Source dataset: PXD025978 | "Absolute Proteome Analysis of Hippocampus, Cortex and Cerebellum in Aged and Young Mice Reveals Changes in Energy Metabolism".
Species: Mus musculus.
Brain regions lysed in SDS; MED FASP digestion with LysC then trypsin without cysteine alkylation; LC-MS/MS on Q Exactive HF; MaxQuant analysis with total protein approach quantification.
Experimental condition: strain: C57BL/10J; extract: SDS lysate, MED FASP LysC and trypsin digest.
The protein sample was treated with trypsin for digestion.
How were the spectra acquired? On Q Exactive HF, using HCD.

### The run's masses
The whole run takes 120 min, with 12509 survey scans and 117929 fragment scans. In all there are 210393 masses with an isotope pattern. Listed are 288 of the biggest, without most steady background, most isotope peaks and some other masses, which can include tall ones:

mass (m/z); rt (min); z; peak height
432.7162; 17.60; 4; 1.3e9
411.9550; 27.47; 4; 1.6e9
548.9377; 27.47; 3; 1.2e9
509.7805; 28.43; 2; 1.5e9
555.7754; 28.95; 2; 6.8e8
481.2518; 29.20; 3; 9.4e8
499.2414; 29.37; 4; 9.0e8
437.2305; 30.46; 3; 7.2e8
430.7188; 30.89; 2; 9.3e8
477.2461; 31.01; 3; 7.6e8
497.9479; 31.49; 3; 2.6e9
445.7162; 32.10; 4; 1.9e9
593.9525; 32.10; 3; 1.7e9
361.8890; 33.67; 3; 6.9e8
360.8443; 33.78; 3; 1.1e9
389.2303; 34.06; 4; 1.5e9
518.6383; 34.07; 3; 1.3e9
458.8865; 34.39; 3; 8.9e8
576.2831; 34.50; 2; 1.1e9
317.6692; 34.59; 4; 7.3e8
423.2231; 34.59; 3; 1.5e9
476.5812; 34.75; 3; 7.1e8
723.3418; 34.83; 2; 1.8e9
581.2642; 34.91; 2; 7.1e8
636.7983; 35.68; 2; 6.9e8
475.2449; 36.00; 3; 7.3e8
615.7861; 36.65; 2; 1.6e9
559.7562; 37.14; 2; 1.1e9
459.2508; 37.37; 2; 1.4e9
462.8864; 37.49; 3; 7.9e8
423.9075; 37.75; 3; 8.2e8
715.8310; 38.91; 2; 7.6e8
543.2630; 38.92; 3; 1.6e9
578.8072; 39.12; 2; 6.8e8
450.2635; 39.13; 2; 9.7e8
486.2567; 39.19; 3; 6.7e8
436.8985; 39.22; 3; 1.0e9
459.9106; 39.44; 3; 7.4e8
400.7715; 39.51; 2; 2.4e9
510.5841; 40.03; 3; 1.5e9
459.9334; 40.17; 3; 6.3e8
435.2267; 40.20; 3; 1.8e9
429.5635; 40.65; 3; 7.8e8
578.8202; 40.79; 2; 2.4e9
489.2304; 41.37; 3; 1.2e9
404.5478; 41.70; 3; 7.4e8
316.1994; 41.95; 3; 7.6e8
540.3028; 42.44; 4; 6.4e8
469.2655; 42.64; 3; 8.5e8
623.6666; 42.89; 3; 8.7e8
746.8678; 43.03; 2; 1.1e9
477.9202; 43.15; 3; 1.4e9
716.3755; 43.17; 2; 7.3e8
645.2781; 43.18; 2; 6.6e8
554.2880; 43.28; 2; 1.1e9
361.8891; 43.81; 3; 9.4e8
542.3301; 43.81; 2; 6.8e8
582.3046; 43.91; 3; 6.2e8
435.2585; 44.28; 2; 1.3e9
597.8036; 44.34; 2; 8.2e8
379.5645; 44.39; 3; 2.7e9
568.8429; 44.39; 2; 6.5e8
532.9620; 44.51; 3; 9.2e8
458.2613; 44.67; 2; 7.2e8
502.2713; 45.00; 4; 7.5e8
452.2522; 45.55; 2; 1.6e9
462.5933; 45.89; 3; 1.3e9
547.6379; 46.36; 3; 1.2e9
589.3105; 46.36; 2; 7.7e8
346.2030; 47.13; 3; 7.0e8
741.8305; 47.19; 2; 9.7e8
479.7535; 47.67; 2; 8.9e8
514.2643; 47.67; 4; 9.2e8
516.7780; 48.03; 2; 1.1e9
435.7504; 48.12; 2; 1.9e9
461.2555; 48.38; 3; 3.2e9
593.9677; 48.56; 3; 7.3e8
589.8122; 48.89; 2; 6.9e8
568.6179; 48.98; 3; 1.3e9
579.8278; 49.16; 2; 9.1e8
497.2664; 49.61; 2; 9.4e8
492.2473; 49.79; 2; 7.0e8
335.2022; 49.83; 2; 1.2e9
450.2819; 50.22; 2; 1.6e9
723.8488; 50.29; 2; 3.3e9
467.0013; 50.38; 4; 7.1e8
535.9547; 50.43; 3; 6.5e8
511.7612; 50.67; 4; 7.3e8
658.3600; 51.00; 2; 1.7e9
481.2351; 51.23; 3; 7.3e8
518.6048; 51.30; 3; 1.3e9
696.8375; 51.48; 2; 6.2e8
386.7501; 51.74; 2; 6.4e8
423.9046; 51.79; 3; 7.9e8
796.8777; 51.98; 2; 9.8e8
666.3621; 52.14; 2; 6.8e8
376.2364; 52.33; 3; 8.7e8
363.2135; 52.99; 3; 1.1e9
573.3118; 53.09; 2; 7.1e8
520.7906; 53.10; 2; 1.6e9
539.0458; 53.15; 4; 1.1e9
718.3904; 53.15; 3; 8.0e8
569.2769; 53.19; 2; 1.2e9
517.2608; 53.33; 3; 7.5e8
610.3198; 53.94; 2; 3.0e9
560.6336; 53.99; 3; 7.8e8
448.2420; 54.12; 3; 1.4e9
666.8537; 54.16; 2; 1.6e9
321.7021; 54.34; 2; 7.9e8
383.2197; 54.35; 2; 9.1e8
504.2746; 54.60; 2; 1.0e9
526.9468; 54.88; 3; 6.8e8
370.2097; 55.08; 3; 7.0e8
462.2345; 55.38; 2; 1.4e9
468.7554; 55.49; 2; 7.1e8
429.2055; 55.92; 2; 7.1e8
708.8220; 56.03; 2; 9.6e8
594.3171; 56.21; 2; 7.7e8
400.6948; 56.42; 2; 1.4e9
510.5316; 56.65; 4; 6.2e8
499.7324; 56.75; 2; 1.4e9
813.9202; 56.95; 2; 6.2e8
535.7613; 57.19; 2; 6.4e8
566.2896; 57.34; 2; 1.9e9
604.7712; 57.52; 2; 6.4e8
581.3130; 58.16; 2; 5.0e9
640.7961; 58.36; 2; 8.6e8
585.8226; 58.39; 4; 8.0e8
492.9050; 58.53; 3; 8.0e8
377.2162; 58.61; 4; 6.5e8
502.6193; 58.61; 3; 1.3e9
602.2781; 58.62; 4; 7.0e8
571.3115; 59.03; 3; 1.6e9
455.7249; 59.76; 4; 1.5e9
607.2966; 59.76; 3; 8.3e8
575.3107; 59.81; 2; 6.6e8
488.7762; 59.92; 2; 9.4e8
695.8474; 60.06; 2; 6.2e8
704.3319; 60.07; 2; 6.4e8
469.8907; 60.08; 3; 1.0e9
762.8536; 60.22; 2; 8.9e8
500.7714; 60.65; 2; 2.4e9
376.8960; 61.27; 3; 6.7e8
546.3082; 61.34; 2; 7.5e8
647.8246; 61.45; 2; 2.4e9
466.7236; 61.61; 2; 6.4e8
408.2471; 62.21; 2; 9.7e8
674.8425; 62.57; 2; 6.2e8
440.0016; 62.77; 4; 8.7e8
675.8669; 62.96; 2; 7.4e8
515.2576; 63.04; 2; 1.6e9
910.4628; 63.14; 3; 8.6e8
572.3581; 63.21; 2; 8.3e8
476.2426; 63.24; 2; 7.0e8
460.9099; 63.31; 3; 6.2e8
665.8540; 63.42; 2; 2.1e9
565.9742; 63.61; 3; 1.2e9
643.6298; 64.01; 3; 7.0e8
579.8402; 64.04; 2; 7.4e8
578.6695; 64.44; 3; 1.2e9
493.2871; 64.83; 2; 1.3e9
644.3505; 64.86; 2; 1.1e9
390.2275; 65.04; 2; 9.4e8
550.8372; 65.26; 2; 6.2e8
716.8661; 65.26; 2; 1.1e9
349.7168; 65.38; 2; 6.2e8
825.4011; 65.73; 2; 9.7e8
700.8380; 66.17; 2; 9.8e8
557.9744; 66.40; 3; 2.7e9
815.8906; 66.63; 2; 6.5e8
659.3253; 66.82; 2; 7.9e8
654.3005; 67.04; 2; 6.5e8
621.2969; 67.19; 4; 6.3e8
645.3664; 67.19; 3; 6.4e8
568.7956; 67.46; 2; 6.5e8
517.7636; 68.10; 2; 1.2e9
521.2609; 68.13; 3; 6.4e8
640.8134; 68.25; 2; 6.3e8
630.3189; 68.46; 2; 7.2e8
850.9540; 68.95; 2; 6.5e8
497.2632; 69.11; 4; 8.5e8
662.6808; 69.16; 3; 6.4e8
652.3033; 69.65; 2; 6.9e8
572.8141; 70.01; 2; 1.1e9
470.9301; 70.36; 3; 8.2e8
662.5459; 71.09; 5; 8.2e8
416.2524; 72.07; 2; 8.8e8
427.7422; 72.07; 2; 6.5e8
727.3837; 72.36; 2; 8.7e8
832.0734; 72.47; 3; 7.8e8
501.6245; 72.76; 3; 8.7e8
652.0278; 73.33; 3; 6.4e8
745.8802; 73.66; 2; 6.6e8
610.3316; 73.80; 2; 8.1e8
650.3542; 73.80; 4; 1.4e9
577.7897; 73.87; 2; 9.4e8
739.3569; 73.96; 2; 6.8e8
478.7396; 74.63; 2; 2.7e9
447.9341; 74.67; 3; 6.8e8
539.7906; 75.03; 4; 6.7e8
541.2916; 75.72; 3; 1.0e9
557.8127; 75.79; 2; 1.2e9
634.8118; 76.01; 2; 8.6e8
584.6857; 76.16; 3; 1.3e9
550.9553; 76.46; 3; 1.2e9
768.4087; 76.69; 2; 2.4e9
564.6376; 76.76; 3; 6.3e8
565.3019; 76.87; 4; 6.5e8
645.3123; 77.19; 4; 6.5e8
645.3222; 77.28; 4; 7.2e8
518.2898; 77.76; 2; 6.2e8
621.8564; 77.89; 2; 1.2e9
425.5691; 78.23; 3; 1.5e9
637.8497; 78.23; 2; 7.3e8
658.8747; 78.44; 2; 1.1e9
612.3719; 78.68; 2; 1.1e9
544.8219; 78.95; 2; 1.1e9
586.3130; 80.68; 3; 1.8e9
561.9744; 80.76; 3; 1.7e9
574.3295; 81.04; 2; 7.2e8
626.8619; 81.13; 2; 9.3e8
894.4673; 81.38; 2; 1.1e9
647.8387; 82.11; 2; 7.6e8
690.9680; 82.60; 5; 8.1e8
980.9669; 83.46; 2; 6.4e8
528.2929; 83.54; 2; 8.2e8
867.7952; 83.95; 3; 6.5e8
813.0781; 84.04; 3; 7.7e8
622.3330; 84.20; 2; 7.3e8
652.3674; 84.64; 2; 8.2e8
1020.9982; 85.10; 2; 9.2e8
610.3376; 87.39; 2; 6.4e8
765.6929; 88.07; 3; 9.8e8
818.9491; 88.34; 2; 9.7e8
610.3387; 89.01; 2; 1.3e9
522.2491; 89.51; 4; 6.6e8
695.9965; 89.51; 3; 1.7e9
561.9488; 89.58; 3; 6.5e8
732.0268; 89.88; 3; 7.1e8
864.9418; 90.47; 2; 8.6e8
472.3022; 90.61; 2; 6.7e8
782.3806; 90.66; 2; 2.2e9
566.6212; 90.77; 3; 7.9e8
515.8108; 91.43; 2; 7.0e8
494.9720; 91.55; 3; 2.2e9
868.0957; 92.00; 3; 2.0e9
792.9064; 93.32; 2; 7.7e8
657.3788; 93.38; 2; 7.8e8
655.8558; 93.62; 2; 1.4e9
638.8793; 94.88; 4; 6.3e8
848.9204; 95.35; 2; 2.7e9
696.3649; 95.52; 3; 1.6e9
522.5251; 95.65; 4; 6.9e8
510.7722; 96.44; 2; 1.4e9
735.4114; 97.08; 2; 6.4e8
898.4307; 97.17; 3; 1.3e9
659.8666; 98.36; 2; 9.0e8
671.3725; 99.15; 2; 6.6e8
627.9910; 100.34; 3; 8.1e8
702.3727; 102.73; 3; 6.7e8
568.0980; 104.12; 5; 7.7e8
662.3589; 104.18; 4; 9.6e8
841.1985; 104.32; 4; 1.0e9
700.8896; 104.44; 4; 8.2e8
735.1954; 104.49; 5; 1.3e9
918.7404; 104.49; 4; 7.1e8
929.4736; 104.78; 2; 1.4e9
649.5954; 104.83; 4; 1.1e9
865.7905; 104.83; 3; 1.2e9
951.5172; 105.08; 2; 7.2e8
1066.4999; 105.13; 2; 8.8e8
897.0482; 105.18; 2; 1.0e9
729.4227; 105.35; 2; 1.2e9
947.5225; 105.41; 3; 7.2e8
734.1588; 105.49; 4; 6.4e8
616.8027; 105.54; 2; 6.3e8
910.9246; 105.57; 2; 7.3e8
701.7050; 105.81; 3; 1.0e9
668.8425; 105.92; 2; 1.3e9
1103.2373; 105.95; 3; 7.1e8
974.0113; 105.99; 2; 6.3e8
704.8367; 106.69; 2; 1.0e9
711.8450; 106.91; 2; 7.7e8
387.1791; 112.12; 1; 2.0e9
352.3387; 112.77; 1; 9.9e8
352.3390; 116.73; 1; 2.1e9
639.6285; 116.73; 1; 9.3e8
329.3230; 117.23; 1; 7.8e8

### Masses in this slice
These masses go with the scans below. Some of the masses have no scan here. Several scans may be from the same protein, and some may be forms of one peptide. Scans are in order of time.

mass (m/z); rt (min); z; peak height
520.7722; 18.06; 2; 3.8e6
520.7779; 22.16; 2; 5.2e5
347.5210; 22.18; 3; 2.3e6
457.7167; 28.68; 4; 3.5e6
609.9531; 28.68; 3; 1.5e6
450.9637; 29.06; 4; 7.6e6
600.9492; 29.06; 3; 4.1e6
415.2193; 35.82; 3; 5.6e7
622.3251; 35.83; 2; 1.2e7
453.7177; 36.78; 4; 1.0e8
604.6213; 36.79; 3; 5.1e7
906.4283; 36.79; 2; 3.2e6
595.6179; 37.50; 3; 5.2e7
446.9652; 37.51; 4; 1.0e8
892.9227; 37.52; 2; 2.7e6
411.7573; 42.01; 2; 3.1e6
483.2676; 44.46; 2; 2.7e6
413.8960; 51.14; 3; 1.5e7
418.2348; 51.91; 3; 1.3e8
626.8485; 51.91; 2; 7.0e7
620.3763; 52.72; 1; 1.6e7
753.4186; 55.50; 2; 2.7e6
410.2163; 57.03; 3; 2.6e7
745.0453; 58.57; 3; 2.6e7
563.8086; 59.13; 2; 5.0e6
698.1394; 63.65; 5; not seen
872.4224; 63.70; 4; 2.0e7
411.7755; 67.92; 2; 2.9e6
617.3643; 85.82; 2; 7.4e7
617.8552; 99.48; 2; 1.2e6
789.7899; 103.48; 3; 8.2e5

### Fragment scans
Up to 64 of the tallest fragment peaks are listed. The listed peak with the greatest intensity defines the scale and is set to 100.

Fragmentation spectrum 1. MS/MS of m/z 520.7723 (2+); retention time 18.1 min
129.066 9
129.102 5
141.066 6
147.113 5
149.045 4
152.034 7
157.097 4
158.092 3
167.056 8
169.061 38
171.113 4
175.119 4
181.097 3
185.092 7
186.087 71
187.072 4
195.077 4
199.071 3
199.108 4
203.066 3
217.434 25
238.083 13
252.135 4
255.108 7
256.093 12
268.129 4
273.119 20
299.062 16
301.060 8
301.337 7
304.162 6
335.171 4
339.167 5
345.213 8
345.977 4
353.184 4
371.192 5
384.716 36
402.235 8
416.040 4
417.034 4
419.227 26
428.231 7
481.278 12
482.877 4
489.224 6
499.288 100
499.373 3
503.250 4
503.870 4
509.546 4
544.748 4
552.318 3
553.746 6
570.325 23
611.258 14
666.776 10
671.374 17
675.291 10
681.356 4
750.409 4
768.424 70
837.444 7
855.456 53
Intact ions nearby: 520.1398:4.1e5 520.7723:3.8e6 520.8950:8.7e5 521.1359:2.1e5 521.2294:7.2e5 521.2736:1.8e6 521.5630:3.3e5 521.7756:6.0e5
Rank 1: GQSPTAPGPTK
Est. probability: 0.99
Lower-ranked matches: -
Annotated peaks: y1-H2O 129.102 | y1 147.113 | internal-SP-CO 157.097 | a2 158.092 | b2-NH3 169.061 | internal-PT-CO 171.113 | internal-PT-H2O 181.097 | internal-SP 185.092 | b2 186.087 | internal-PT 199.108 | internal-PGP 252.135 | b3-H2O 255.108 | b3-NH3 256.093 | b3 273.119 | y3 345.213 | internal-PGPT 353.184 | y8++ 384.716 | y4 402.235 | y9-H2O++ 419.227 | y9++ 428.231 | y5-H2O 481.278 | y5 499.288 | y6-H2O 552.318 | y6 570.325 | y7 671.374 | y8-H2O 750.409 | y8 768.424 | y9-H2O 837.444 | y9 855.456

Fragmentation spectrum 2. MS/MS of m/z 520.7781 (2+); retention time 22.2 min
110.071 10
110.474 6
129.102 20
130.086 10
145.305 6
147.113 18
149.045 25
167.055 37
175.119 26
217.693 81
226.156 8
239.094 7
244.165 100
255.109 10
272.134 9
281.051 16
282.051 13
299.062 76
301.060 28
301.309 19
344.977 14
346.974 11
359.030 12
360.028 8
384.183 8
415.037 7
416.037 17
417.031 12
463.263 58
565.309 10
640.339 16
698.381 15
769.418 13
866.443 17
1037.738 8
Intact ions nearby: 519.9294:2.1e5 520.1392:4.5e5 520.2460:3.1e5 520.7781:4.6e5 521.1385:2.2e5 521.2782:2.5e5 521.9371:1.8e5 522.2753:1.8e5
Rank 1: DRAPTVPER
Est. probability: 0.99
Lower-ranked matches: -
Annotated peaks: y1 175.119 | b2-NH3 255.109 | b2 272.134 | y3-NH3 384.183 | y8++ 463.263 | b6 640.339 | y6 698.381 | y7 769.418

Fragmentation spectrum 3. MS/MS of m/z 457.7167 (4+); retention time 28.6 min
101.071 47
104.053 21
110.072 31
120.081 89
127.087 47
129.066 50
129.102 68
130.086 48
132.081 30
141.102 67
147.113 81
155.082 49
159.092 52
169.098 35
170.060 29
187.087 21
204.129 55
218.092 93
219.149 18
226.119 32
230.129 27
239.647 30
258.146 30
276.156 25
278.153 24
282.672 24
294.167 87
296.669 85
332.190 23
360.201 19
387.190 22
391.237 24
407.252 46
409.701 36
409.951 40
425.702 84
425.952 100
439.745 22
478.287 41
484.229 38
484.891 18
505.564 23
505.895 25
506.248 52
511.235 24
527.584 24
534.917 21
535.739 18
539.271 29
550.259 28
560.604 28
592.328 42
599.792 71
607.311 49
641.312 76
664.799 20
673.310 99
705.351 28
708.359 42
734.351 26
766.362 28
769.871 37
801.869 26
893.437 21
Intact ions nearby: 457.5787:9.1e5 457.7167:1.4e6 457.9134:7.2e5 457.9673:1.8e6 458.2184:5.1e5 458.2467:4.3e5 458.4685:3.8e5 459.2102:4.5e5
Rank 1: AGPAWM[Oxidation]VTRNEGHEEK
Est. probability: 0.95
Lower-ranked matches: -
Annotated peaks: a2 101.071 | imm(M) 104.053 | imm(H) 110.072 | b2 129.066 | y1-H2O 129.102 | y1-NH3 130.086 | y1 147.113 | imm(W) 159.092 | b3 226.119 | y2-H2O 258.146 | y2 276.156 | y3-H2O 387.190 | y14++++ 425.702 | y14++++ iso1 425.952 | y12+++ 511.235 | y13+++ 534.917 | y9++ 550.259 | y10++ 599.792 | y11-CH4SO++ 641.312 | y11-NH3++ 664.799 | y11++ 673.310 | y12-CH4SO++ 734.351 | y12++ 766.362 | y13-CH4SO++ 769.871 | y13++ 801.869

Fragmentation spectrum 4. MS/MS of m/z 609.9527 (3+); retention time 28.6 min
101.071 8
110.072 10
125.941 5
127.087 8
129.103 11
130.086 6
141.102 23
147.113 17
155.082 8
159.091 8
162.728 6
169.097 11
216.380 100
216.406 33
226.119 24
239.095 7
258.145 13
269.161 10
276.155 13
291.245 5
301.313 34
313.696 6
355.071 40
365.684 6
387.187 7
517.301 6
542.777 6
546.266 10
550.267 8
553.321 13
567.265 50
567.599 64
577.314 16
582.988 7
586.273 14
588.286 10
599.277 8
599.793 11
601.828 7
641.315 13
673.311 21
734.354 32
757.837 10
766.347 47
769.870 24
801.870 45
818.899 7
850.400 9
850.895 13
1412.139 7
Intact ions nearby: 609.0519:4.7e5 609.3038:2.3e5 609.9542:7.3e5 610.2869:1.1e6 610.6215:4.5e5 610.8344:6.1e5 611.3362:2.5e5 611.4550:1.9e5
The same neutral mass as scan 3, at another charge and at about the same time. The peaks in common include that scan's b3, y1, y2, y9++, y10++, y11++, y12++ and y13++.
Rank 1: AGPAWM[Oxidation]VTRNEGHEEK
Est. probability: 0.98
Lower-ranked matches: -
Annotated peaks: a2 101.071 | imm(H) 110.072 | y1-H2O 129.103 | y1-NH3 130.086 | y1 147.113 | imm(W) 159.091 | b3 226.119 | y2-H2O 258.145 | y2 276.155 | y3-H2O 387.187 | y9++ 550.267 | y14+++ 567.265 | y14+++ iso1 567.599 | y15+++ 586.273 | y5 599.277 | y10++ 599.793 | y11-CH4SO++ 641.315 | y11++ 673.311 | y12-CH4SO++ 734.354 | y12-NH3++ 757.837 | y12++ 766.347 | y13-CH4SO++ 769.870 | y13++ 801.870 | y14++ 850.400 | y14++ iso1 850.895

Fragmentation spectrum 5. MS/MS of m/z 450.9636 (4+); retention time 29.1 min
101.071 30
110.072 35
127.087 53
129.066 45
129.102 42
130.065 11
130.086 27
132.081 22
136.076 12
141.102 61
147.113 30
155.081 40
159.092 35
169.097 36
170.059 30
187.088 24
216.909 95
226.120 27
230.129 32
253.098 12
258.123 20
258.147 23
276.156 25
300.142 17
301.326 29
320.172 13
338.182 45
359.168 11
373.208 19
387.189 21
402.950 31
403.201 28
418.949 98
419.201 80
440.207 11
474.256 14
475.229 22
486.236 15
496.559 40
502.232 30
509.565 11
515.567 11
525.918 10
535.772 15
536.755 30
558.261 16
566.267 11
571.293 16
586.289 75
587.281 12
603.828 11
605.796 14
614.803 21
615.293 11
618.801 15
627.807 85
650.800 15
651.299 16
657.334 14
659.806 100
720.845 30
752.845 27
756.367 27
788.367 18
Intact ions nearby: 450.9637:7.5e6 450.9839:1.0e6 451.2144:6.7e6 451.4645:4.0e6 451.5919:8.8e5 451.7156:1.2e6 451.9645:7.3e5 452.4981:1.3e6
Rank 1: AGPAWM[Oxidation]VTRSEGHEEK
Est. probability: 0.95
Lower-ranked matches: -
Annotated peaks: a2 101.071 | imm(H) 110.072 | b2 129.066 | y1-H2O 129.102 | y1-NH3 130.086 | y1 147.113 | imm(W) 159.092 | b3 226.120 | y2-H2O 258.147 | y2 276.156 | y5++ 300.142 | y3-H2O 387.189 | y14++++ 418.949 | y14++++ iso1 419.201 | y11+++ 440.207 | y8++ 486.236 | y12+++ 502.232 | y13+++ 525.918 | y9++ 536.755 | y14+++ 558.261 | y10++ 586.289 | y11-CH4SO++ 627.807 | y11-H2O++ 650.800 | y11-NH3++ 651.299 | y11++ 659.806 | y12-CH4SO++ 720.845 | y12++ 752.845 | y13-CH4SO++ 756.367 | y13++ 788.367

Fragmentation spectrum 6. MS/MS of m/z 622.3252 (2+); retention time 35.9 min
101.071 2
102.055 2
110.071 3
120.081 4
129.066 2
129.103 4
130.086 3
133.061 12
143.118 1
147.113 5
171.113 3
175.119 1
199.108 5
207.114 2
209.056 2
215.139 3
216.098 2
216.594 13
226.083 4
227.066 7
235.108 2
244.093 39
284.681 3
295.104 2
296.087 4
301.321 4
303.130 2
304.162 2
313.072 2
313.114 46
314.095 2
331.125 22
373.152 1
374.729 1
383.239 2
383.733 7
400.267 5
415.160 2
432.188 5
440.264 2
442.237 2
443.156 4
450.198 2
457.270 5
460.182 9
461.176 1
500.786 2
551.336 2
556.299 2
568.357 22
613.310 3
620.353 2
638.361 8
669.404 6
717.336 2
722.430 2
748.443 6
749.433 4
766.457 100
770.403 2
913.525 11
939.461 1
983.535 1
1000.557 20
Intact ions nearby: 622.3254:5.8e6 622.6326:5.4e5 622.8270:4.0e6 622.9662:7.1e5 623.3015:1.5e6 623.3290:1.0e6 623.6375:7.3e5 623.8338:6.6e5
Rank 1: DQSFPTPAPRK
Est. probability: 0.99
Lower-ranked matches: -
Annotated peaks: imm(Q) 101.071 | imm(F) 120.081 | y1-H2O 129.103 | y1-NH3 130.086 | y1 147.113 | internal-PT-CO 171.113 | internal-PT 199.108 | internal-SF-CO 207.114 | a2 216.098 | b2-H2O 226.083 | b2-NH3 227.066 | internal-SF 235.108 | b2 244.093 | y5++ 284.681 | a3 303.130 | b3-H2O 313.114 | b3-NH3 314.095 | b3 331.125 | y7-H2O++ 374.729 | y3-NH3 383.239 | y7++ 383.733 | y3 400.267 | y8++ 457.270 | b4-H2O 460.182 | y9++ 500.786 | y5-NH3 551.336 | y10-NH3++ 556.299 | y5 568.357 | internal-PTPAPR 620.353 | y6 669.404 | y7-H2O 748.443 | y7-NH3 749.433 | y7 766.457 | y8 913.525 | y9-NH3 983.535 | y9 1000.557

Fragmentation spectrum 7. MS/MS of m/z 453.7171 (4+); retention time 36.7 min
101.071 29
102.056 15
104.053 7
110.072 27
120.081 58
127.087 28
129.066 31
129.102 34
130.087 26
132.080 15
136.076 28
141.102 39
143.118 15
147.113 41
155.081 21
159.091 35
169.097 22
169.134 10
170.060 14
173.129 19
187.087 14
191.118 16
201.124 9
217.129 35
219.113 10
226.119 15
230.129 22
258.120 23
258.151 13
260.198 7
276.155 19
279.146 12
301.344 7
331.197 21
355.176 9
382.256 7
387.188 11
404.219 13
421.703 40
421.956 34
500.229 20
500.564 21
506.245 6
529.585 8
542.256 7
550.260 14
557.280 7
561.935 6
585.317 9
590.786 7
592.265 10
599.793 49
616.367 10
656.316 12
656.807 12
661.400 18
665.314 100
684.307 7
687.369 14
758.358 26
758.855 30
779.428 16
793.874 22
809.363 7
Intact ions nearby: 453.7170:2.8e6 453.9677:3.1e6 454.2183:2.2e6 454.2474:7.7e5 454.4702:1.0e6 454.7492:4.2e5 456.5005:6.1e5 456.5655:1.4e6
Relative to scan 4, the neutral mass is about 16.00 Da lighter. Recurring here: scan 4's b3, y1, y2, y9++ and y10++. Moved by the same mass, divided by the ion's charge: that scan's y11++ to 665.314, y12++ to 758.358, y13++ to 793.874, y14+++ to 561.935.
Rank 1: AGPAWMVTRNEGHEEK
Est. probability: 0.99
Lower-ranked matches: -
Annotated peaks: a2 101.071 | imm(E) 102.056 | imm(M) 104.053 | imm(H) 110.072 | b2 129.066 | y1-H2O 129.102 | y1-NH3 130.087 | y1 147.113 | imm(W) 159.091 | b3 226.119 | y2 276.155 | b4-H2O 279.146 | internal-PAW 355.176 | y3-H2O 387.188 | y14++++ 421.703 | y14++++ iso1 421.956 | y13+++ 529.585 | y4 542.256 | y9++ 550.260 | y14+++ 561.935 | y10-H2O++ 590.786 | y10++ 599.793 | y11-H2O++ 656.316 | y11-NH3++ 656.807 | y11++ 665.314 | y12++ 758.358 | y12++ iso1 758.855 | y13++ 793.874

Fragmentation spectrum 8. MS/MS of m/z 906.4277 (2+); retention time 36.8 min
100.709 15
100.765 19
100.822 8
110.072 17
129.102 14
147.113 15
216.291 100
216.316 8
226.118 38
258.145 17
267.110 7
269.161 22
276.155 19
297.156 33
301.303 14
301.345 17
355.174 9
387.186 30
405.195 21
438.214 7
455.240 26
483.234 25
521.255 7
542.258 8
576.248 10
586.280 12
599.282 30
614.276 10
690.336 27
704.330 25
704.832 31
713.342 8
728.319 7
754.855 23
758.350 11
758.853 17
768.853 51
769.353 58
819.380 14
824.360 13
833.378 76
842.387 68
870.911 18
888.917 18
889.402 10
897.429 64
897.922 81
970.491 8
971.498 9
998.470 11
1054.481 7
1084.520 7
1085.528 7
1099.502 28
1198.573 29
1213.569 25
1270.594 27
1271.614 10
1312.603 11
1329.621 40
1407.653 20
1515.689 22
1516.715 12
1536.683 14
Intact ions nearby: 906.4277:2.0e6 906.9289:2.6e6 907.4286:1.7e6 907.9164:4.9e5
The same neutral mass as scan 7, at another charge and at about the same time. Shared peaks include scan 7's b3, y1, y2, y4 and y12++.
Rank 1: AGPAWMVTRNEGHEEK
Est. probability: 0.99
Lower-ranked matches: -
Annotated peaks: imm(H) 110.072 | y1-H2O 129.102 | y1 147.113 | b3 226.118 | y2-H2O 258.145 | internal-HE 267.110 | a4 269.161 | y2 276.155 | b4 297.156 | internal-PAW 355.174 | y3-H2O 387.186 | y3 405.195 | a5 455.240 | b5 483.234 | y4 542.258 | a6 586.280 | y5 599.282 | b6 614.276 | b13++ 704.330 | b13++ iso1 704.832 | b7 713.342 | y6 728.319 | y12++ 758.350 | y12++ iso1 758.853 | b14++ 768.853 | b14++ iso1 769.353 | y7-H2O 824.360 | b15++ 833.378 | y14++ 842.387 | y15++ 870.911 | precursor-H2O++ 897.429 | precursor-NH3++ 897.922 | b9 970.491 | b9 iso1 971.498 | y8 998.470 | b10 1084.520 | b10 iso1 1085.528 | y9 1099.502 | y10 1198.573 | b11 1213.569 | b12 1270.594 | y11-NH3 1312.603 | y11 1329.621 | b13 1407.653 | y12 1515.689 | b14 1536.683

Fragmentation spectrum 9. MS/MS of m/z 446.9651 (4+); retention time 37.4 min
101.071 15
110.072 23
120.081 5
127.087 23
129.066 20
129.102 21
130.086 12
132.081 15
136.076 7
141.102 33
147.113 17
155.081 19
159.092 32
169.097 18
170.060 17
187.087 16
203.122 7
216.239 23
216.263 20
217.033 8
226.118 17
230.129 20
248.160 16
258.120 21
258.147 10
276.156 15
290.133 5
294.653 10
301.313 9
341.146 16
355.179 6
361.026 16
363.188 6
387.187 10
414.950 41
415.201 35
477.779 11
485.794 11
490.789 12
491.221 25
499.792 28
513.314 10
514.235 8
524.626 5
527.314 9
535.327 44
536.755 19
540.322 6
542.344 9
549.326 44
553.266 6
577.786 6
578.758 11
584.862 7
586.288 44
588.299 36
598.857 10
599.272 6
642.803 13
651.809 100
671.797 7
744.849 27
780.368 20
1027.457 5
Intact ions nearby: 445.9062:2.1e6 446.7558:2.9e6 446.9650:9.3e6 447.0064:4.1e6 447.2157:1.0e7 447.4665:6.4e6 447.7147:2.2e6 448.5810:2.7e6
Relative to scan 5, the neutral mass is about 15.99 Da lighter. Recurring here: scan 5's b2, b3, y1, y2, y9++ and y10++. Shifted by that mass, divided by the ion's charge: scan 5's y11++ to 651.809, y12++ to 744.849, y13++ to 780.368, y14++++ to 414.950.
Rank 1: AGPAWMVTRSEGHEEK
Est. probability: 0.99
Lower-ranked matches: -
Annotated peaks: a2 101.071 | imm(H) 110.072 | b2 129.066 | y1-H2O 129.102 | y1-NH3 130.086 | y1 147.113 | imm(W) 159.092 | b3 226.118 | y2-H2O 258.147 | y2 276.156 | internal-PAW 355.179 | y3-H2O 387.187 | y14++++ 414.950 | y14++++ iso1 415.201 | y9++ 536.755 | y10++ 586.288 | y11-H2O++ 642.803 | y11++ 651.809 | y12++ 744.849 | y13++ 780.368

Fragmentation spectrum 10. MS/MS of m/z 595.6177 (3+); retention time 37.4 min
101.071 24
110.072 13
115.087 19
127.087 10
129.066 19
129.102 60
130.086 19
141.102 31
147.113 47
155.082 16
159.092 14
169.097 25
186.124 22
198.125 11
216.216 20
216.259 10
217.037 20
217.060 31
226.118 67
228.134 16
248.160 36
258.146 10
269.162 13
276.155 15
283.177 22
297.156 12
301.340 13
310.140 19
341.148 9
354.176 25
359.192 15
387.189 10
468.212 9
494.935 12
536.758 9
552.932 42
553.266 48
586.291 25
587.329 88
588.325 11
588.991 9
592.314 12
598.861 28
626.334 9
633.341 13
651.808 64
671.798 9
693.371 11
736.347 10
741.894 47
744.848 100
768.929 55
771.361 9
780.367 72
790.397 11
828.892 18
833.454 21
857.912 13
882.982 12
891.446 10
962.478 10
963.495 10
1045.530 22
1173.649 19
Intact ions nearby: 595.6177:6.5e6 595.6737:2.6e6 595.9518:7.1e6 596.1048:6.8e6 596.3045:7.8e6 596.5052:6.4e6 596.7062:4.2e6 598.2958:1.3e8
Same neutral mass as scan 9, at another charge and at about the same time. Shared peaks include that scan's b3, y1, y2, y9++, y10++, y11++, y12++ and y13++.
Rank 1: AGPAWMVTRSEGHEEK
Est. probability: 0.99
Lower-ranked matches: -
Annotated peaks: a2 101.071 | imm(H) 110.072 | b2 129.066 | y1-H2O 129.102 | y1-NH3 130.086 | y1 147.113 | imm(W) 159.092 | a3 198.125 | b3 226.118 | y2-H2O 258.146 | a4 269.162 | y2 276.155 | b4 297.156 | y3-H2O 387.189 | y9++ 536.758 | y14+++ 552.932 | y14+++ iso1 553.266 | y10++ 586.291 | y11++ 651.808 | y12++ 744.848 | y13-H2O++ 771.361 | y13++ 780.367 | y14++ 828.892

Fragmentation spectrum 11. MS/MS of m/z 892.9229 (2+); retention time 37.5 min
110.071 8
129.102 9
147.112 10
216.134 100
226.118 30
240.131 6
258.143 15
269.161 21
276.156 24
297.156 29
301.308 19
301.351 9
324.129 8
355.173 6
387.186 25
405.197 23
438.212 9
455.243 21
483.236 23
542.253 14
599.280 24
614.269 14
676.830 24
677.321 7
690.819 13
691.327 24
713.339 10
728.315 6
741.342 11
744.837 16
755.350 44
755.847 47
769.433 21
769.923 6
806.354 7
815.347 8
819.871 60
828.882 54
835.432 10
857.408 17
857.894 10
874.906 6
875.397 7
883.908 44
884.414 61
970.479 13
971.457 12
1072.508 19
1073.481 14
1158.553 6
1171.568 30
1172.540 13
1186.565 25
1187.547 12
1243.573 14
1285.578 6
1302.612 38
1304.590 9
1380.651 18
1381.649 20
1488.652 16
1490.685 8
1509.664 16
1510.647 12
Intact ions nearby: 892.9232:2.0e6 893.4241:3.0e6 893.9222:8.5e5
Same neutral mass as scan 10, at another charge and at about the same time. The peaks in common include that scan's b3, b4, y1, y2, y12++ and y14++.
Rank 1: AGPAWMVTRSEGHEEK
Est. probability: 0.99
Lower-ranked matches: -
Annotated peaks: imm(H) 110.071 | y1-H2O 129.102 | y1 147.112 | b3 226.118 | y2-H2O 258.143 | a4 269.161 | y2 276.156 | b4 297.156 | internal-EGH 324.129 | internal-PAW 355.173 | y3-H2O 387.186 | y3 405.197 | a5 455.243 | b5 483.236 | y4 542.253 | y5 599.280 | b6 614.269 | b13++ 690.819 | b7 713.339 | y6 728.315 | y12++ 744.837 | b14++ 755.350 | b14++ iso1 755.847 | y7 815.347 | b15++ 819.871 | y14++ 828.882 | y15++ 857.408 | precursor-H2O++ 883.908 | precursor-NH3++ 884.414 | b9 970.479 | y8 971.457 | y9 1072.508 | y10 1171.568 | b11 1186.565 | b12 1243.573 | y11-NH3 1285.578 | y11 1302.612 | b13 1380.651 | b13 iso1 1381.649 | b14 1509.664

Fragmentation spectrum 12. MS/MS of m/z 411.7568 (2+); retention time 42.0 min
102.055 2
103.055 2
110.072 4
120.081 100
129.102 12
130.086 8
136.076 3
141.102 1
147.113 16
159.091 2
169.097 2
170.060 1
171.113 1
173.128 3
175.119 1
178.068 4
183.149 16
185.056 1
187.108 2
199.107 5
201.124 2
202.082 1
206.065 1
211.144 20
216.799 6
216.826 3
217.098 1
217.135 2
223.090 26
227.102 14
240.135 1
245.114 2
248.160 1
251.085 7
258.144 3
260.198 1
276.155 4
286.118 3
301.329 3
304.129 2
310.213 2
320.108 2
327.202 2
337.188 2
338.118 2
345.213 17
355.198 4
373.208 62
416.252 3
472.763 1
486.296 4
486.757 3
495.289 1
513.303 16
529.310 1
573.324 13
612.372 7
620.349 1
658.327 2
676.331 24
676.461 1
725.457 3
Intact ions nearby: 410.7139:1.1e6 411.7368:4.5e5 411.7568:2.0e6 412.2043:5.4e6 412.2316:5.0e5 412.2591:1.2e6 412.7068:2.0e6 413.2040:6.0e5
Rank 1: PLVPAPTK
Est. probability: 0.99
Lower-ranked matches: -
Annotated peaks: y1-H2O 129.102 | y1-NH3 130.086 | y1 147.113 | a2 183.149 | b2 211.144 | y2 248.160 | b3 310.213 | y3-H2O 327.202 | y3 345.213 | y4 416.252 | y5-H2O 495.289 | y5 513.303 | y6 612.372 | y7 725.457

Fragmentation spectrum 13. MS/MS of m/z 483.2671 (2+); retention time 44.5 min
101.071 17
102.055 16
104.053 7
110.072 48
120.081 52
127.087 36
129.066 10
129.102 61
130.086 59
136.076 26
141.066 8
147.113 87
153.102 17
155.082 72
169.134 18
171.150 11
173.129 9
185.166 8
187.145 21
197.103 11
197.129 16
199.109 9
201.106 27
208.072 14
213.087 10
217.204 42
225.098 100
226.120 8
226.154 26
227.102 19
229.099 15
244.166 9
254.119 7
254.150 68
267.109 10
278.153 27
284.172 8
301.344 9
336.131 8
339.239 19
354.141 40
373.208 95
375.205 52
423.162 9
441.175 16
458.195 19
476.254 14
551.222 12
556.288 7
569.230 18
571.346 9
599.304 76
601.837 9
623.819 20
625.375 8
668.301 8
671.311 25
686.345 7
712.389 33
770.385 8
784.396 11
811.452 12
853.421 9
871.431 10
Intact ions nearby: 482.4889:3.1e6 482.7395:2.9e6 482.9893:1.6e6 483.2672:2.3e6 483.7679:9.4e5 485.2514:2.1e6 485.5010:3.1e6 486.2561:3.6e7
Rank 1: GPVIPEPEK
Est. probability: 0.99
Lower-ranked matches: -
Annotated peaks: imm(E) 102.055 | a2 127.087 | y1-H2O 129.102 | y1-NH3 130.086 | y1 147.113 | b2 155.082 | a3 226.154 | b3 254.150 | y3 373.208 | y5 599.304 | y6 712.389 | y7 811.452

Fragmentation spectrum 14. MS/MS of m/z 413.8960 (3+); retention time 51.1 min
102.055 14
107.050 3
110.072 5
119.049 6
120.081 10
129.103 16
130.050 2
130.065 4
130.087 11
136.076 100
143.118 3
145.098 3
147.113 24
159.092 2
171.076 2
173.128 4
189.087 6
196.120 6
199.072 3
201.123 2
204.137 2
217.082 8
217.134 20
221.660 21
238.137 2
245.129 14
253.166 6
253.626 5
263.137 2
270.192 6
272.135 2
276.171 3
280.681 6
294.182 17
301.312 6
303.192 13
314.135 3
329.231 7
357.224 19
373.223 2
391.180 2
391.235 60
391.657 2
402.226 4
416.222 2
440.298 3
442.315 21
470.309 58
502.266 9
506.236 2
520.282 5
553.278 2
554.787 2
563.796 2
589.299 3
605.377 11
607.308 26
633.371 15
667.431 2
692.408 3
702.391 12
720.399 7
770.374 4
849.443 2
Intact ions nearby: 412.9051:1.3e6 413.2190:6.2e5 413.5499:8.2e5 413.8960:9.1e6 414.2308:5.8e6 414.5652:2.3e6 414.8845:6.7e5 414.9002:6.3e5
Rank 1: IRSLYSEPFK
Est. probability: 0.99
Lower-ranked matches: -
Annotated peaks: imm(E) 102.055 | imm(F) 120.081 | y1-H2O 129.103 | y1-NH3 130.087 | imm(Y) 136.076 | y1 147.113 | internal-SL-CO 173.128 | internal-SE-CO 189.087 | y3++ 196.120 | internal-SE-H2O 199.072 | internal-SL 201.123 | internal-SE 217.082 | internal-PF-CO 217.134 | internal-PF 245.129 | b2-NH3 253.166 | b2 270.192 | y2-H2O 276.171 | y2 294.182 | internal-SEP 314.135 | a3 329.231 | b3 357.224 | y3-H2O 373.223 | y3 391.235 | b7-H2O++ 416.222 | a4 442.315 | b4 470.309 | y4-H2O 502.266 | y4 520.282 | y9-H2O++ 554.787 | y9++ 563.796 | y5-H2O 589.299 | a5 605.377 | y5 607.308 | b5 633.371 | a6 692.408 | b6-H2O 702.391 | b6 720.399 | y6 770.374 | b7 849.443

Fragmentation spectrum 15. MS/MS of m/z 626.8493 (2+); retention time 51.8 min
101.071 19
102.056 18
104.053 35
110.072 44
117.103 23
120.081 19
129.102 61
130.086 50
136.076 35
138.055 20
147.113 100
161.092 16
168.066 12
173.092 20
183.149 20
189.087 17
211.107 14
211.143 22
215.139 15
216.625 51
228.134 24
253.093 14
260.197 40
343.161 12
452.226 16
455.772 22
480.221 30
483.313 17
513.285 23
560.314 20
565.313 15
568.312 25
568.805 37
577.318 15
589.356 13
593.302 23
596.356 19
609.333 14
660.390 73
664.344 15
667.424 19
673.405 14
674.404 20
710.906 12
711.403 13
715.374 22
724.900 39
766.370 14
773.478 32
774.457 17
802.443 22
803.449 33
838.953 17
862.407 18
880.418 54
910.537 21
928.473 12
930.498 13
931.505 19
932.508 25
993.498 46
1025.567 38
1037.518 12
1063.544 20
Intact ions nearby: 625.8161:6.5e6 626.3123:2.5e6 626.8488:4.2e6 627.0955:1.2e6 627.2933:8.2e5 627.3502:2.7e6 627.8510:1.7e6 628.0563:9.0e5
Rank 1: VQDHIASELLK
Est. probability: 0.99
Lower-ranked matches: -
Annotated peaks: imm(Q) 101.071 | imm(E) 102.056 | imm(H) 110.072 | y1-H2O 129.102 | y1-NH3 130.086 | y1 147.113 | b2-NH3 211.107 | b2 228.134 | internal-DH 253.093 | y2 260.197 | b3 343.161 | a4 452.226 | y8++ 455.772 | b4 480.221 | y9++ 513.285 | a5 565.313 | y10-H2O++ 568.312 | y10-NH3++ 568.805 | y10++ 577.318 | y5 589.356 | b5 593.302 | y6 660.390 | b6 664.344 | y7 773.478 | b8-H2O 862.407 | b8 880.418 | y8 910.537 | b9 993.498 | y9 1025.567

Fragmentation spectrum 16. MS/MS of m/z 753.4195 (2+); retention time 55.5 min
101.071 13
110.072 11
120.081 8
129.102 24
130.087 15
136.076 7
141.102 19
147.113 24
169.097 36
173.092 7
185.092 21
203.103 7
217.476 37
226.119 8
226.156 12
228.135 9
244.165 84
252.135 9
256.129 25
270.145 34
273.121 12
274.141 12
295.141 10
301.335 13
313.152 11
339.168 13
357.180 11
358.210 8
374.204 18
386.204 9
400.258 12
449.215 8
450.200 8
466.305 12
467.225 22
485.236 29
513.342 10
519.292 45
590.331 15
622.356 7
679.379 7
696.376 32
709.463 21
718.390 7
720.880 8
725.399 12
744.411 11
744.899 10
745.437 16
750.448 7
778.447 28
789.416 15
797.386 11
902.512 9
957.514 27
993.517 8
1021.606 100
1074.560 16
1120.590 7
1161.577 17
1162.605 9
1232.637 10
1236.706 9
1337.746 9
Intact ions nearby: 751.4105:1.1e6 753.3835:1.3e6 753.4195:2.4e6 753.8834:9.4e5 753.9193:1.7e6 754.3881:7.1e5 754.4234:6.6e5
Rank 1: PATSQPSQPVLGVPK
Est. probability: 0.99
Lower-ranked matches: -
Annotated peaks: imm(Q) 101.071 | y1-H2O 129.102 | y1-NH3 130.087 | a2 141.102 | y1 147.113 | b2 169.097 | internal-AT 173.092 | internal-PS 185.092 | internal-QP 226.119 | y2-H2O 226.156 | y2 244.165 | b3-H2O 252.135 | b3 270.145 | internal-SQP-H2O 295.141 | internal-SQP 313.152 | b4-H2O 339.168 | b4 357.180 | y4 400.258 | internal-PVLGV 466.305 | b5-H2O 467.225 | b5 485.236 | y5 513.342 | internal-PSQPVL 622.356 | y14-NH3++ 696.376 | y7 709.463 | precursor-H2O++ 744.411 | precursor-NH3++ 744.899 | b8 797.386 | b10 993.517 | y10 1021.606 | y12 1236.706 | y13 1337.746

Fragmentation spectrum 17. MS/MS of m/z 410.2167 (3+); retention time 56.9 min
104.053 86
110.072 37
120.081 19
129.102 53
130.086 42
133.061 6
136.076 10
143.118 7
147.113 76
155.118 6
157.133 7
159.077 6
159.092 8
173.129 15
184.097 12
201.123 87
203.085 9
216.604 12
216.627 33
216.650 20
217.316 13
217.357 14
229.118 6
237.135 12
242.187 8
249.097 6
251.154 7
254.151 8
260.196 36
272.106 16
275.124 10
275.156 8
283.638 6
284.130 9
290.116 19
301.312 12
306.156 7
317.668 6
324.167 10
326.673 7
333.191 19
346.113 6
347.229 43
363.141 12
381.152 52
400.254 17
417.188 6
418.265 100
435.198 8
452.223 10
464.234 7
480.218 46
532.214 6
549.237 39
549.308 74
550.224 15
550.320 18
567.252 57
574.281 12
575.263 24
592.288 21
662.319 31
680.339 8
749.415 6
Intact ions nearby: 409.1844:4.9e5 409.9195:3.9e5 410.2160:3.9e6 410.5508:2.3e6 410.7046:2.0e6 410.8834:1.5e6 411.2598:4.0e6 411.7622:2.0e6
Rank 1: DQHVSIMASLK
Est. probability: 0.99
Lower-ranked matches: -
Annotated peaks: imm(M) 104.053 | imm(H) 110.072 | y1-H2O 129.102 | y1-NH3 130.086 | y1 147.113 | internal-AS 159.077 | y4-NH3++ 201.123 | internal-MA 203.085 | internal-HV 237.135 | y2-H2O 242.187 | y2 260.196 | internal-MAS-H2O 272.106 | b5-H2O++ 275.124 | y5++ 275.156 | b5++ 284.130 | internal-MAS 290.116 | internal-HVS-H2O 306.156 | internal-HVS 324.167 | y3 347.229 | b3-H2O 363.141 | b3 381.152 | y4-H2O 400.254 | y4 418.265 | a4 452.223 | b4 480.218 | b5-H2O 549.237 | y5 549.308 | b5-NH3 550.224 | b5 567.252 | b6-H2O 662.319 | b6 680.339 | y7 749.415

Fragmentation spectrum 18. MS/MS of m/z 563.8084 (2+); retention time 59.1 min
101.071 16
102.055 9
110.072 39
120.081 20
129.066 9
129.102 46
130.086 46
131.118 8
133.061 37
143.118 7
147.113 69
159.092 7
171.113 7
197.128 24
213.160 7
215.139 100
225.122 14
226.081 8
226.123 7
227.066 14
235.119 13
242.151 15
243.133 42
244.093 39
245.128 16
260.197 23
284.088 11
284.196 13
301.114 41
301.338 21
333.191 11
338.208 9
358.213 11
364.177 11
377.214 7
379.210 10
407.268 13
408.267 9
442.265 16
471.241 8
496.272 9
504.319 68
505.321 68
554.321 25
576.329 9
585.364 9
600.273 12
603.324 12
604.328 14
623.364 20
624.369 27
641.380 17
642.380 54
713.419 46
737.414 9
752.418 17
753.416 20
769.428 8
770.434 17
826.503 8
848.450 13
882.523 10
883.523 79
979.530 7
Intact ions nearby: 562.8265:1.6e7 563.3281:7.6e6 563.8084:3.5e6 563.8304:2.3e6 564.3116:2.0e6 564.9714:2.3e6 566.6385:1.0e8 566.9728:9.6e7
Rank 1: N[Deamidated]QGLAGPELVK
Est. probability: 0.90
Lower-ranked matches: NQ[Deamidated]GLAGPELVK [0.10]
Annotated peaks, assuming the first: imm(Q) 101.071 | imm(E) 102.055 | y1-H2O 129.102 | y1-NH3 130.086 | y1 147.113 | b2-H2O 226.081 | b2-NH3 227.066 | internal-GLA 242.151 | b2 244.093 | b3-NH3 284.088 | b3 301.114 | y9++ 442.265 | y5 585.364 | y6-H2O 624.369 | y6 642.380 | y7 713.419 | y8 826.503 | y9 883.523

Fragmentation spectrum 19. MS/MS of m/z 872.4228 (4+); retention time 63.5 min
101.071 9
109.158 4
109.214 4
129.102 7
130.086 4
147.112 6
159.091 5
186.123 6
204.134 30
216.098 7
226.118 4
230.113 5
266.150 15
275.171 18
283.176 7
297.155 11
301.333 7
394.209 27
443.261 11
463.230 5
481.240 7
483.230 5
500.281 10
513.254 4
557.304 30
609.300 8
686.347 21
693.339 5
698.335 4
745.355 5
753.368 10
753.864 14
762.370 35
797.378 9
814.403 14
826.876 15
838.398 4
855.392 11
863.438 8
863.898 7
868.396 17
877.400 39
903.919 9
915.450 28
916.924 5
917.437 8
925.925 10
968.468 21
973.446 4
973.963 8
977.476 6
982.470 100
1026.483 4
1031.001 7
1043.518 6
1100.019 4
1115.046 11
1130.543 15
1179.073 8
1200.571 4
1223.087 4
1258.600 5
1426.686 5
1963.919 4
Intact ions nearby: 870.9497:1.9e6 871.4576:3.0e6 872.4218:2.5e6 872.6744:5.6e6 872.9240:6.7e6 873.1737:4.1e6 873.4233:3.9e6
Rank 1: AGPAWMVTRTEGHEETPLPPAQSQTQEGGPAAGK
Est. probability: 0.99
Lower-ranked matches: -
Annotated peaks: a2 101.071 | y1-H2O 129.102 | y1-NH3 130.086 | y1 147.112 | imm(W) 159.091 | y2-H2O 186.123 | y2 204.134 | internal-QS 216.098 | b3 226.118 | internal-QT 230.113 | internal-PPA 266.150 | y3 275.171 | b4 297.155 | internal-PPAQ 394.209 | y5 443.261 | internal-PPAQS 481.240 | b5 483.230 | y6 500.281 | y11-H2O++ 513.254 | y7 557.304 | internal-PPAQSQ 609.300 | y8 686.347 | y16-H2O++ 753.368 | y16-NH3++ 753.864 | y9-NH3 797.378 | b15++ 826.876 | b16-H2O++ 868.396 | b16++ 877.400 | y10 915.450 | b17-H2O++ 916.924 | b17++ 925.925 | b18-NH3++ 973.963 | b18++ 982.470 | y11-NH3 1026.483 | b19++ 1031.001 | y11 1043.518 | b21++ 1115.046 | y12 1130.543 | b22++ 1179.073 | b11 1200.571 | y13 1258.600 | y15 1426.686 | b18 1963.919

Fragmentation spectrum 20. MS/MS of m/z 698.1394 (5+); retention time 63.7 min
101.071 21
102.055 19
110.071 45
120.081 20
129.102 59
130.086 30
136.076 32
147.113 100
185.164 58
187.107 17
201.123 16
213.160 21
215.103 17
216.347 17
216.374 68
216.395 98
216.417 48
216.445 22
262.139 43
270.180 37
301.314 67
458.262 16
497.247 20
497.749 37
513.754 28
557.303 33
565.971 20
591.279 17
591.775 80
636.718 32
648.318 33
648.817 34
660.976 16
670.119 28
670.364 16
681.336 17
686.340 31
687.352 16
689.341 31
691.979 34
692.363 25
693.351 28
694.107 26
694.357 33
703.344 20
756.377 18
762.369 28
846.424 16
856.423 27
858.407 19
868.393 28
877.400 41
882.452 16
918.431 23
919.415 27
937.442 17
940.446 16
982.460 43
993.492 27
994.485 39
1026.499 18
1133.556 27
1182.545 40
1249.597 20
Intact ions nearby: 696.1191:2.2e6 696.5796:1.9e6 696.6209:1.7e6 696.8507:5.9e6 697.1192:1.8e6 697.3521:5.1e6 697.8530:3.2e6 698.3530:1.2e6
The same neutral mass as scan 19, at another charge and at about the same time. The peaks in common include that scan's b16++, b18++, y1, y7 and y8.
Rank 1: AGPAWMVTRTEGHEETPLPPAQSQTQEGGPAAGK
Est. probability: 0.60
Lower-ranked matches: -
Annotated peaks: a2 101.071 | imm(E) 102.055 | imm(H) 110.071 | y1-H2O 129.102 | y1-NH3 130.086 | y1 147.113 | y2-NH3 187.107 | y11-NH3++ 513.754 | y7 557.303 | y8 686.340 | b14++ 762.369 | b16-H2O++ 868.393 | b16++ 877.400 | b18++ 982.460 | y11-NH3 1026.499

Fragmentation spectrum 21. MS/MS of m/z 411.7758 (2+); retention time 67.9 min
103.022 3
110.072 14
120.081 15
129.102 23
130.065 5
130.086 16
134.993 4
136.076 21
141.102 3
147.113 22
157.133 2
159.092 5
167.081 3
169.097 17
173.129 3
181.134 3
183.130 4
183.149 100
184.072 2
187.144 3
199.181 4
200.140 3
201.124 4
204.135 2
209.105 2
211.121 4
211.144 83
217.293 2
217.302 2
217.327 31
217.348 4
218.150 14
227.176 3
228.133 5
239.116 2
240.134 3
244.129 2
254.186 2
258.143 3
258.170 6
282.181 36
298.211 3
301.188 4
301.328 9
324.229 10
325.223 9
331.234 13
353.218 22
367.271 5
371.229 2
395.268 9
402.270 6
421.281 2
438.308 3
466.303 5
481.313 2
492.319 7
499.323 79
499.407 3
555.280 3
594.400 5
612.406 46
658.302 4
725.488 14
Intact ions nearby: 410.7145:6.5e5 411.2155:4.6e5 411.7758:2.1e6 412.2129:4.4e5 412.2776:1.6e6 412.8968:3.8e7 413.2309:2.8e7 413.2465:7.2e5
Rank 1: PIIPALAK
Est. probability: 0.99
Lower-ranked matches: -
Annotated peaks: y1-H2O 129.102 | y1-NH3 130.086 | internal-PA-CO 141.102 | y1 147.113 | internal-PA 169.097 | a2 183.149 | internal-II-CO 199.181 | y2-H2O 200.140 | y2-NH3 201.124 | b2 211.144 | y2 218.150 | internal-II 227.176 | internal-IPA 282.181 | b3 324.229 | y3 331.234 | internal-PALA 353.218 | internal-IIPA 395.268 | y4 402.270 | b4 421.281 | b5 492.319 | y5 499.323 | y6 612.406 | y7 725.488

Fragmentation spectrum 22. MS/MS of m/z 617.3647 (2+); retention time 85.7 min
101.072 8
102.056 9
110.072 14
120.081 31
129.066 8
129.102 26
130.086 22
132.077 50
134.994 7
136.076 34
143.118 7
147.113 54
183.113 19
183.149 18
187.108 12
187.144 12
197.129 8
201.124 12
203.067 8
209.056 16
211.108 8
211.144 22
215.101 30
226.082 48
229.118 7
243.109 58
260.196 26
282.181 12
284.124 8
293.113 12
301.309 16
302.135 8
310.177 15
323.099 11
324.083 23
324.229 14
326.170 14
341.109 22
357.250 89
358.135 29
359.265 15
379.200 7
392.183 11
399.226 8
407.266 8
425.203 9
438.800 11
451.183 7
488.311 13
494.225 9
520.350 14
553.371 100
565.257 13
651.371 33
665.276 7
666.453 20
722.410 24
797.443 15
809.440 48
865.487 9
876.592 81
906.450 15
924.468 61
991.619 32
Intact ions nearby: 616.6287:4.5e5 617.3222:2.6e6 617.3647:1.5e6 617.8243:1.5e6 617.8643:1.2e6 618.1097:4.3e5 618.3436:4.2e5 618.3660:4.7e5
Rank 1: NQDPIIPVPLK
Est. probability: 0.99
Lower-ranked matches: -
Annotated peaks: imm(Q) 101.072 | y1-H2O 129.102 | y1-NH3 130.086 | y1 147.113 | internal-PI-CO 183.149 | internal-PV 197.129 | internal-PI 211.144 | b2-NH3 226.082 | b2 243.109 | y2 260.196 | internal-PII 324.229 | internal-DPI 326.170 | b3-NH3 341.109 | y3 357.250 | b3 358.135 | internal-IPVP 407.266 | y8++ 438.800 | internal-PIIPV 520.350 | y5 553.371 | y6 666.453 | y8 876.592 | y9 991.619

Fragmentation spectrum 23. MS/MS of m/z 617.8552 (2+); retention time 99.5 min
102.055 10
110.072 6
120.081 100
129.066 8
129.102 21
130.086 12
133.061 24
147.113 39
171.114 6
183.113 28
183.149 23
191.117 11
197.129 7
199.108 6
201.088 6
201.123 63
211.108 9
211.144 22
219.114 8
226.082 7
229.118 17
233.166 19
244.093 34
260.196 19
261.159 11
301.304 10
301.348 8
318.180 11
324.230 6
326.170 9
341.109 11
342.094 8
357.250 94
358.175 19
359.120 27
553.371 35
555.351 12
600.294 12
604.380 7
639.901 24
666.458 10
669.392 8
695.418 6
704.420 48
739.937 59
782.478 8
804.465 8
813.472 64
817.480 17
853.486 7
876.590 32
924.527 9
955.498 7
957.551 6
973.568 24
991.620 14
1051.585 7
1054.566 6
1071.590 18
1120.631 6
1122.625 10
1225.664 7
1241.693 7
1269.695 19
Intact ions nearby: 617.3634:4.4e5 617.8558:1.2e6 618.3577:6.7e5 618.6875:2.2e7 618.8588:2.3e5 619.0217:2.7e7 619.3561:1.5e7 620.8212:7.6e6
Compared with scan 22, the neutral mass is about 0.98 Da heavier. Recurring here: that scan's y1, y2, y3, y5, y6, y8 and y9. Shifted by that mass: that scan's b2 to 244.093, b3 to 359.120.
Rank 1: N[Deamidated]QDPIIPVPLK
Est. probability: 0.85
Lower-ranked matches: NQ[Deamidated]DPIIPVPLK [0.15]
Annotated peaks, assuming the first: y1-H2O 129.102 | y1-NH3 130.086 | y1 147.113 | b2-H2O 226.082 | b2 244.093 | y2 260.196 | internal-PII 324.230 | internal-DPI 326.170 | b3-H2O 341.109 | b3-NH3 342.094 | y3 357.250 | b3 359.120 | y5 553.371 | y6 666.458 | y8 876.590 | y9 991.620

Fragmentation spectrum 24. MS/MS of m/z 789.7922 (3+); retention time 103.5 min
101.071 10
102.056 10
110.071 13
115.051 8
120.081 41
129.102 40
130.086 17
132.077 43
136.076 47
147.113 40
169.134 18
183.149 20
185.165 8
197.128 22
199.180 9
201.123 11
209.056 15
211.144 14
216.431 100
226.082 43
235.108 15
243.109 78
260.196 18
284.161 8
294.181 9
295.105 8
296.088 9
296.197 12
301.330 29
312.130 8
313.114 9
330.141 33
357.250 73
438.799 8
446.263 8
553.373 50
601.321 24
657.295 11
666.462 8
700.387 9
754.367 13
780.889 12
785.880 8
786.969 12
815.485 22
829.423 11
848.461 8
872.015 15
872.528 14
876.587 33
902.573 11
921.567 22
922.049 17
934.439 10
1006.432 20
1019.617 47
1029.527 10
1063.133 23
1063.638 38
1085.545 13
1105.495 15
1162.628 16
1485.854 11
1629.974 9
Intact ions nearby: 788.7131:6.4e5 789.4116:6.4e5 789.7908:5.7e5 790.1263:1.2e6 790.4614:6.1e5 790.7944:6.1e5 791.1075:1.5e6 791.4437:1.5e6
Against scan 23, the neutral mass is about 1132.66 Da heavier. Shared peaks include that scan's y1, y2, y3, y5, y6 and y8.
Rank 1: NQSPVVLGPIKN[Deamidated]QDPIIPVPLK
Est. probability: 0.85
Lower-ranked matches: NQSPVVLGPIKNQ[Deamidated]DPIIPVPLK [0.10]
Annotated peaks, assuming the first: imm(Q) 101.071 | y1-H2O 129.102 | y1-NH3 130.086 | y1 147.113 | internal-PV-CO 169.134 | internal-PI-CO 183.149 | internal-PV 197.128 | internal-PI 211.144 | b2-NH3 226.082 | b2 243.109 | y2 260.196 | internal-SPV 284.161 | internal-PVP 294.181 | internal-PVV 296.197 | b3-H2O 312.130 | b3-NH3 313.114 | b3 330.141 | y3 357.250 | y8++ 438.799 | y5 553.373 | y6 666.462 | y14++ 786.969 | y15++ 815.485 | y16++ 872.015 | y8 876.587 | y17++ 921.567 | y19++ 1019.617 | y20++ 1063.133 | y20++ iso1 1063.638 | y15 1629.974

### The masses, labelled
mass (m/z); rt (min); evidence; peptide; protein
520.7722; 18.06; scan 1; GQSPTAPGPTK; Map6
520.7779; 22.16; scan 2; DRAPTVPER; Map6
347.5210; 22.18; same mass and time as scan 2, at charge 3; DRAPTVPER; Map6
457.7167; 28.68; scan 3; AGPAWM[Oxidation]VTRNEGHEEK; Map6
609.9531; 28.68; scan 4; AGPAWM[Oxidation]VTRNEGHEEK; Map6
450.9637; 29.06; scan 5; AGPAWM[Oxidation]VTRSEGHEEK; Map6
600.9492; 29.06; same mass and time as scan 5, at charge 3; AGPAWM[Oxidation]VTRSEGHEEK; Map6
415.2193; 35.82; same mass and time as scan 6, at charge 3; DQSFPTPAPRK; Map6
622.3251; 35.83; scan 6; DQSFPTPAPRK; Map6
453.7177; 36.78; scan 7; AGPAWMVTRNEGHEEK; Map6
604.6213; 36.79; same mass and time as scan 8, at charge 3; AGPAWMVTRNEGHEEK; Map6
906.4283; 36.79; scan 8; AGPAWMVTRNEGHEEK; Map6
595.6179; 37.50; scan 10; AGPAWMVTRSEGHEEK; Map6
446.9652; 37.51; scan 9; AGPAWMVTRSEGHEEK; Map6
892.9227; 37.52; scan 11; AGPAWMVTRSEGHEEK; Map6
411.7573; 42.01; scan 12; PLVPAPTK; Map6
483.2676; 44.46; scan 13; GPVIPEPEK; Map6
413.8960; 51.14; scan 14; IRSLYSEPFK; Map6
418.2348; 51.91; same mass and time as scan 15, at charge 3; VQDHIASELLK; Map6
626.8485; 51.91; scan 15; VQDHIASELLK; Map6
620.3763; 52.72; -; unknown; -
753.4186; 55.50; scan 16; PATSQPSQPVLGVPK; Map6
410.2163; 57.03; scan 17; DQHVSIMASLK; Map6
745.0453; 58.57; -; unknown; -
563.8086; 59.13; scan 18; N[Deamidated]QGLAGPELVK (site uncertain); Map6
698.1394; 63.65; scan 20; AGPAWMVTRTEGHEETPLPPAQSQTQEGGPAAGK (uncertain); Map6, if the peptide is right
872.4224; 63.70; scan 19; AGPAWMVTRTEGHEETPLPPAQSQTQEGGPAAGK; Map6
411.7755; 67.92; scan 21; PIIPALAK; Map6
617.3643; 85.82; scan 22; NQDPIIPVPLK; Map6
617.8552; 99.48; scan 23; N[Deamidated]QDPIIPVPLK (site uncertain); Map6
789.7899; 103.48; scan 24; NQSPVVLGPIKN[Deamidated]QDPIIPVPLK (site uncertain); Map6

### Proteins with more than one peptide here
- Scans 1, 2, 3, 4, 5, 6, 7, 8, 9, 10, 11, 12, 13, 14, 15, 16, 17, 18, 19, 21, 22, 23 and 24: 16 peptides of Microtubule-associated protein 6 (Map6, Q7TSJ2). These scans cover residues 179-193, 239-254, 285-300, 331-364, 489-498, 630-640, 663-673, 707-717, 720-737, 740-750, 762-772, 811-818, 830-851 and 855-862 of its 906 residues. Scan 20 may belong here too.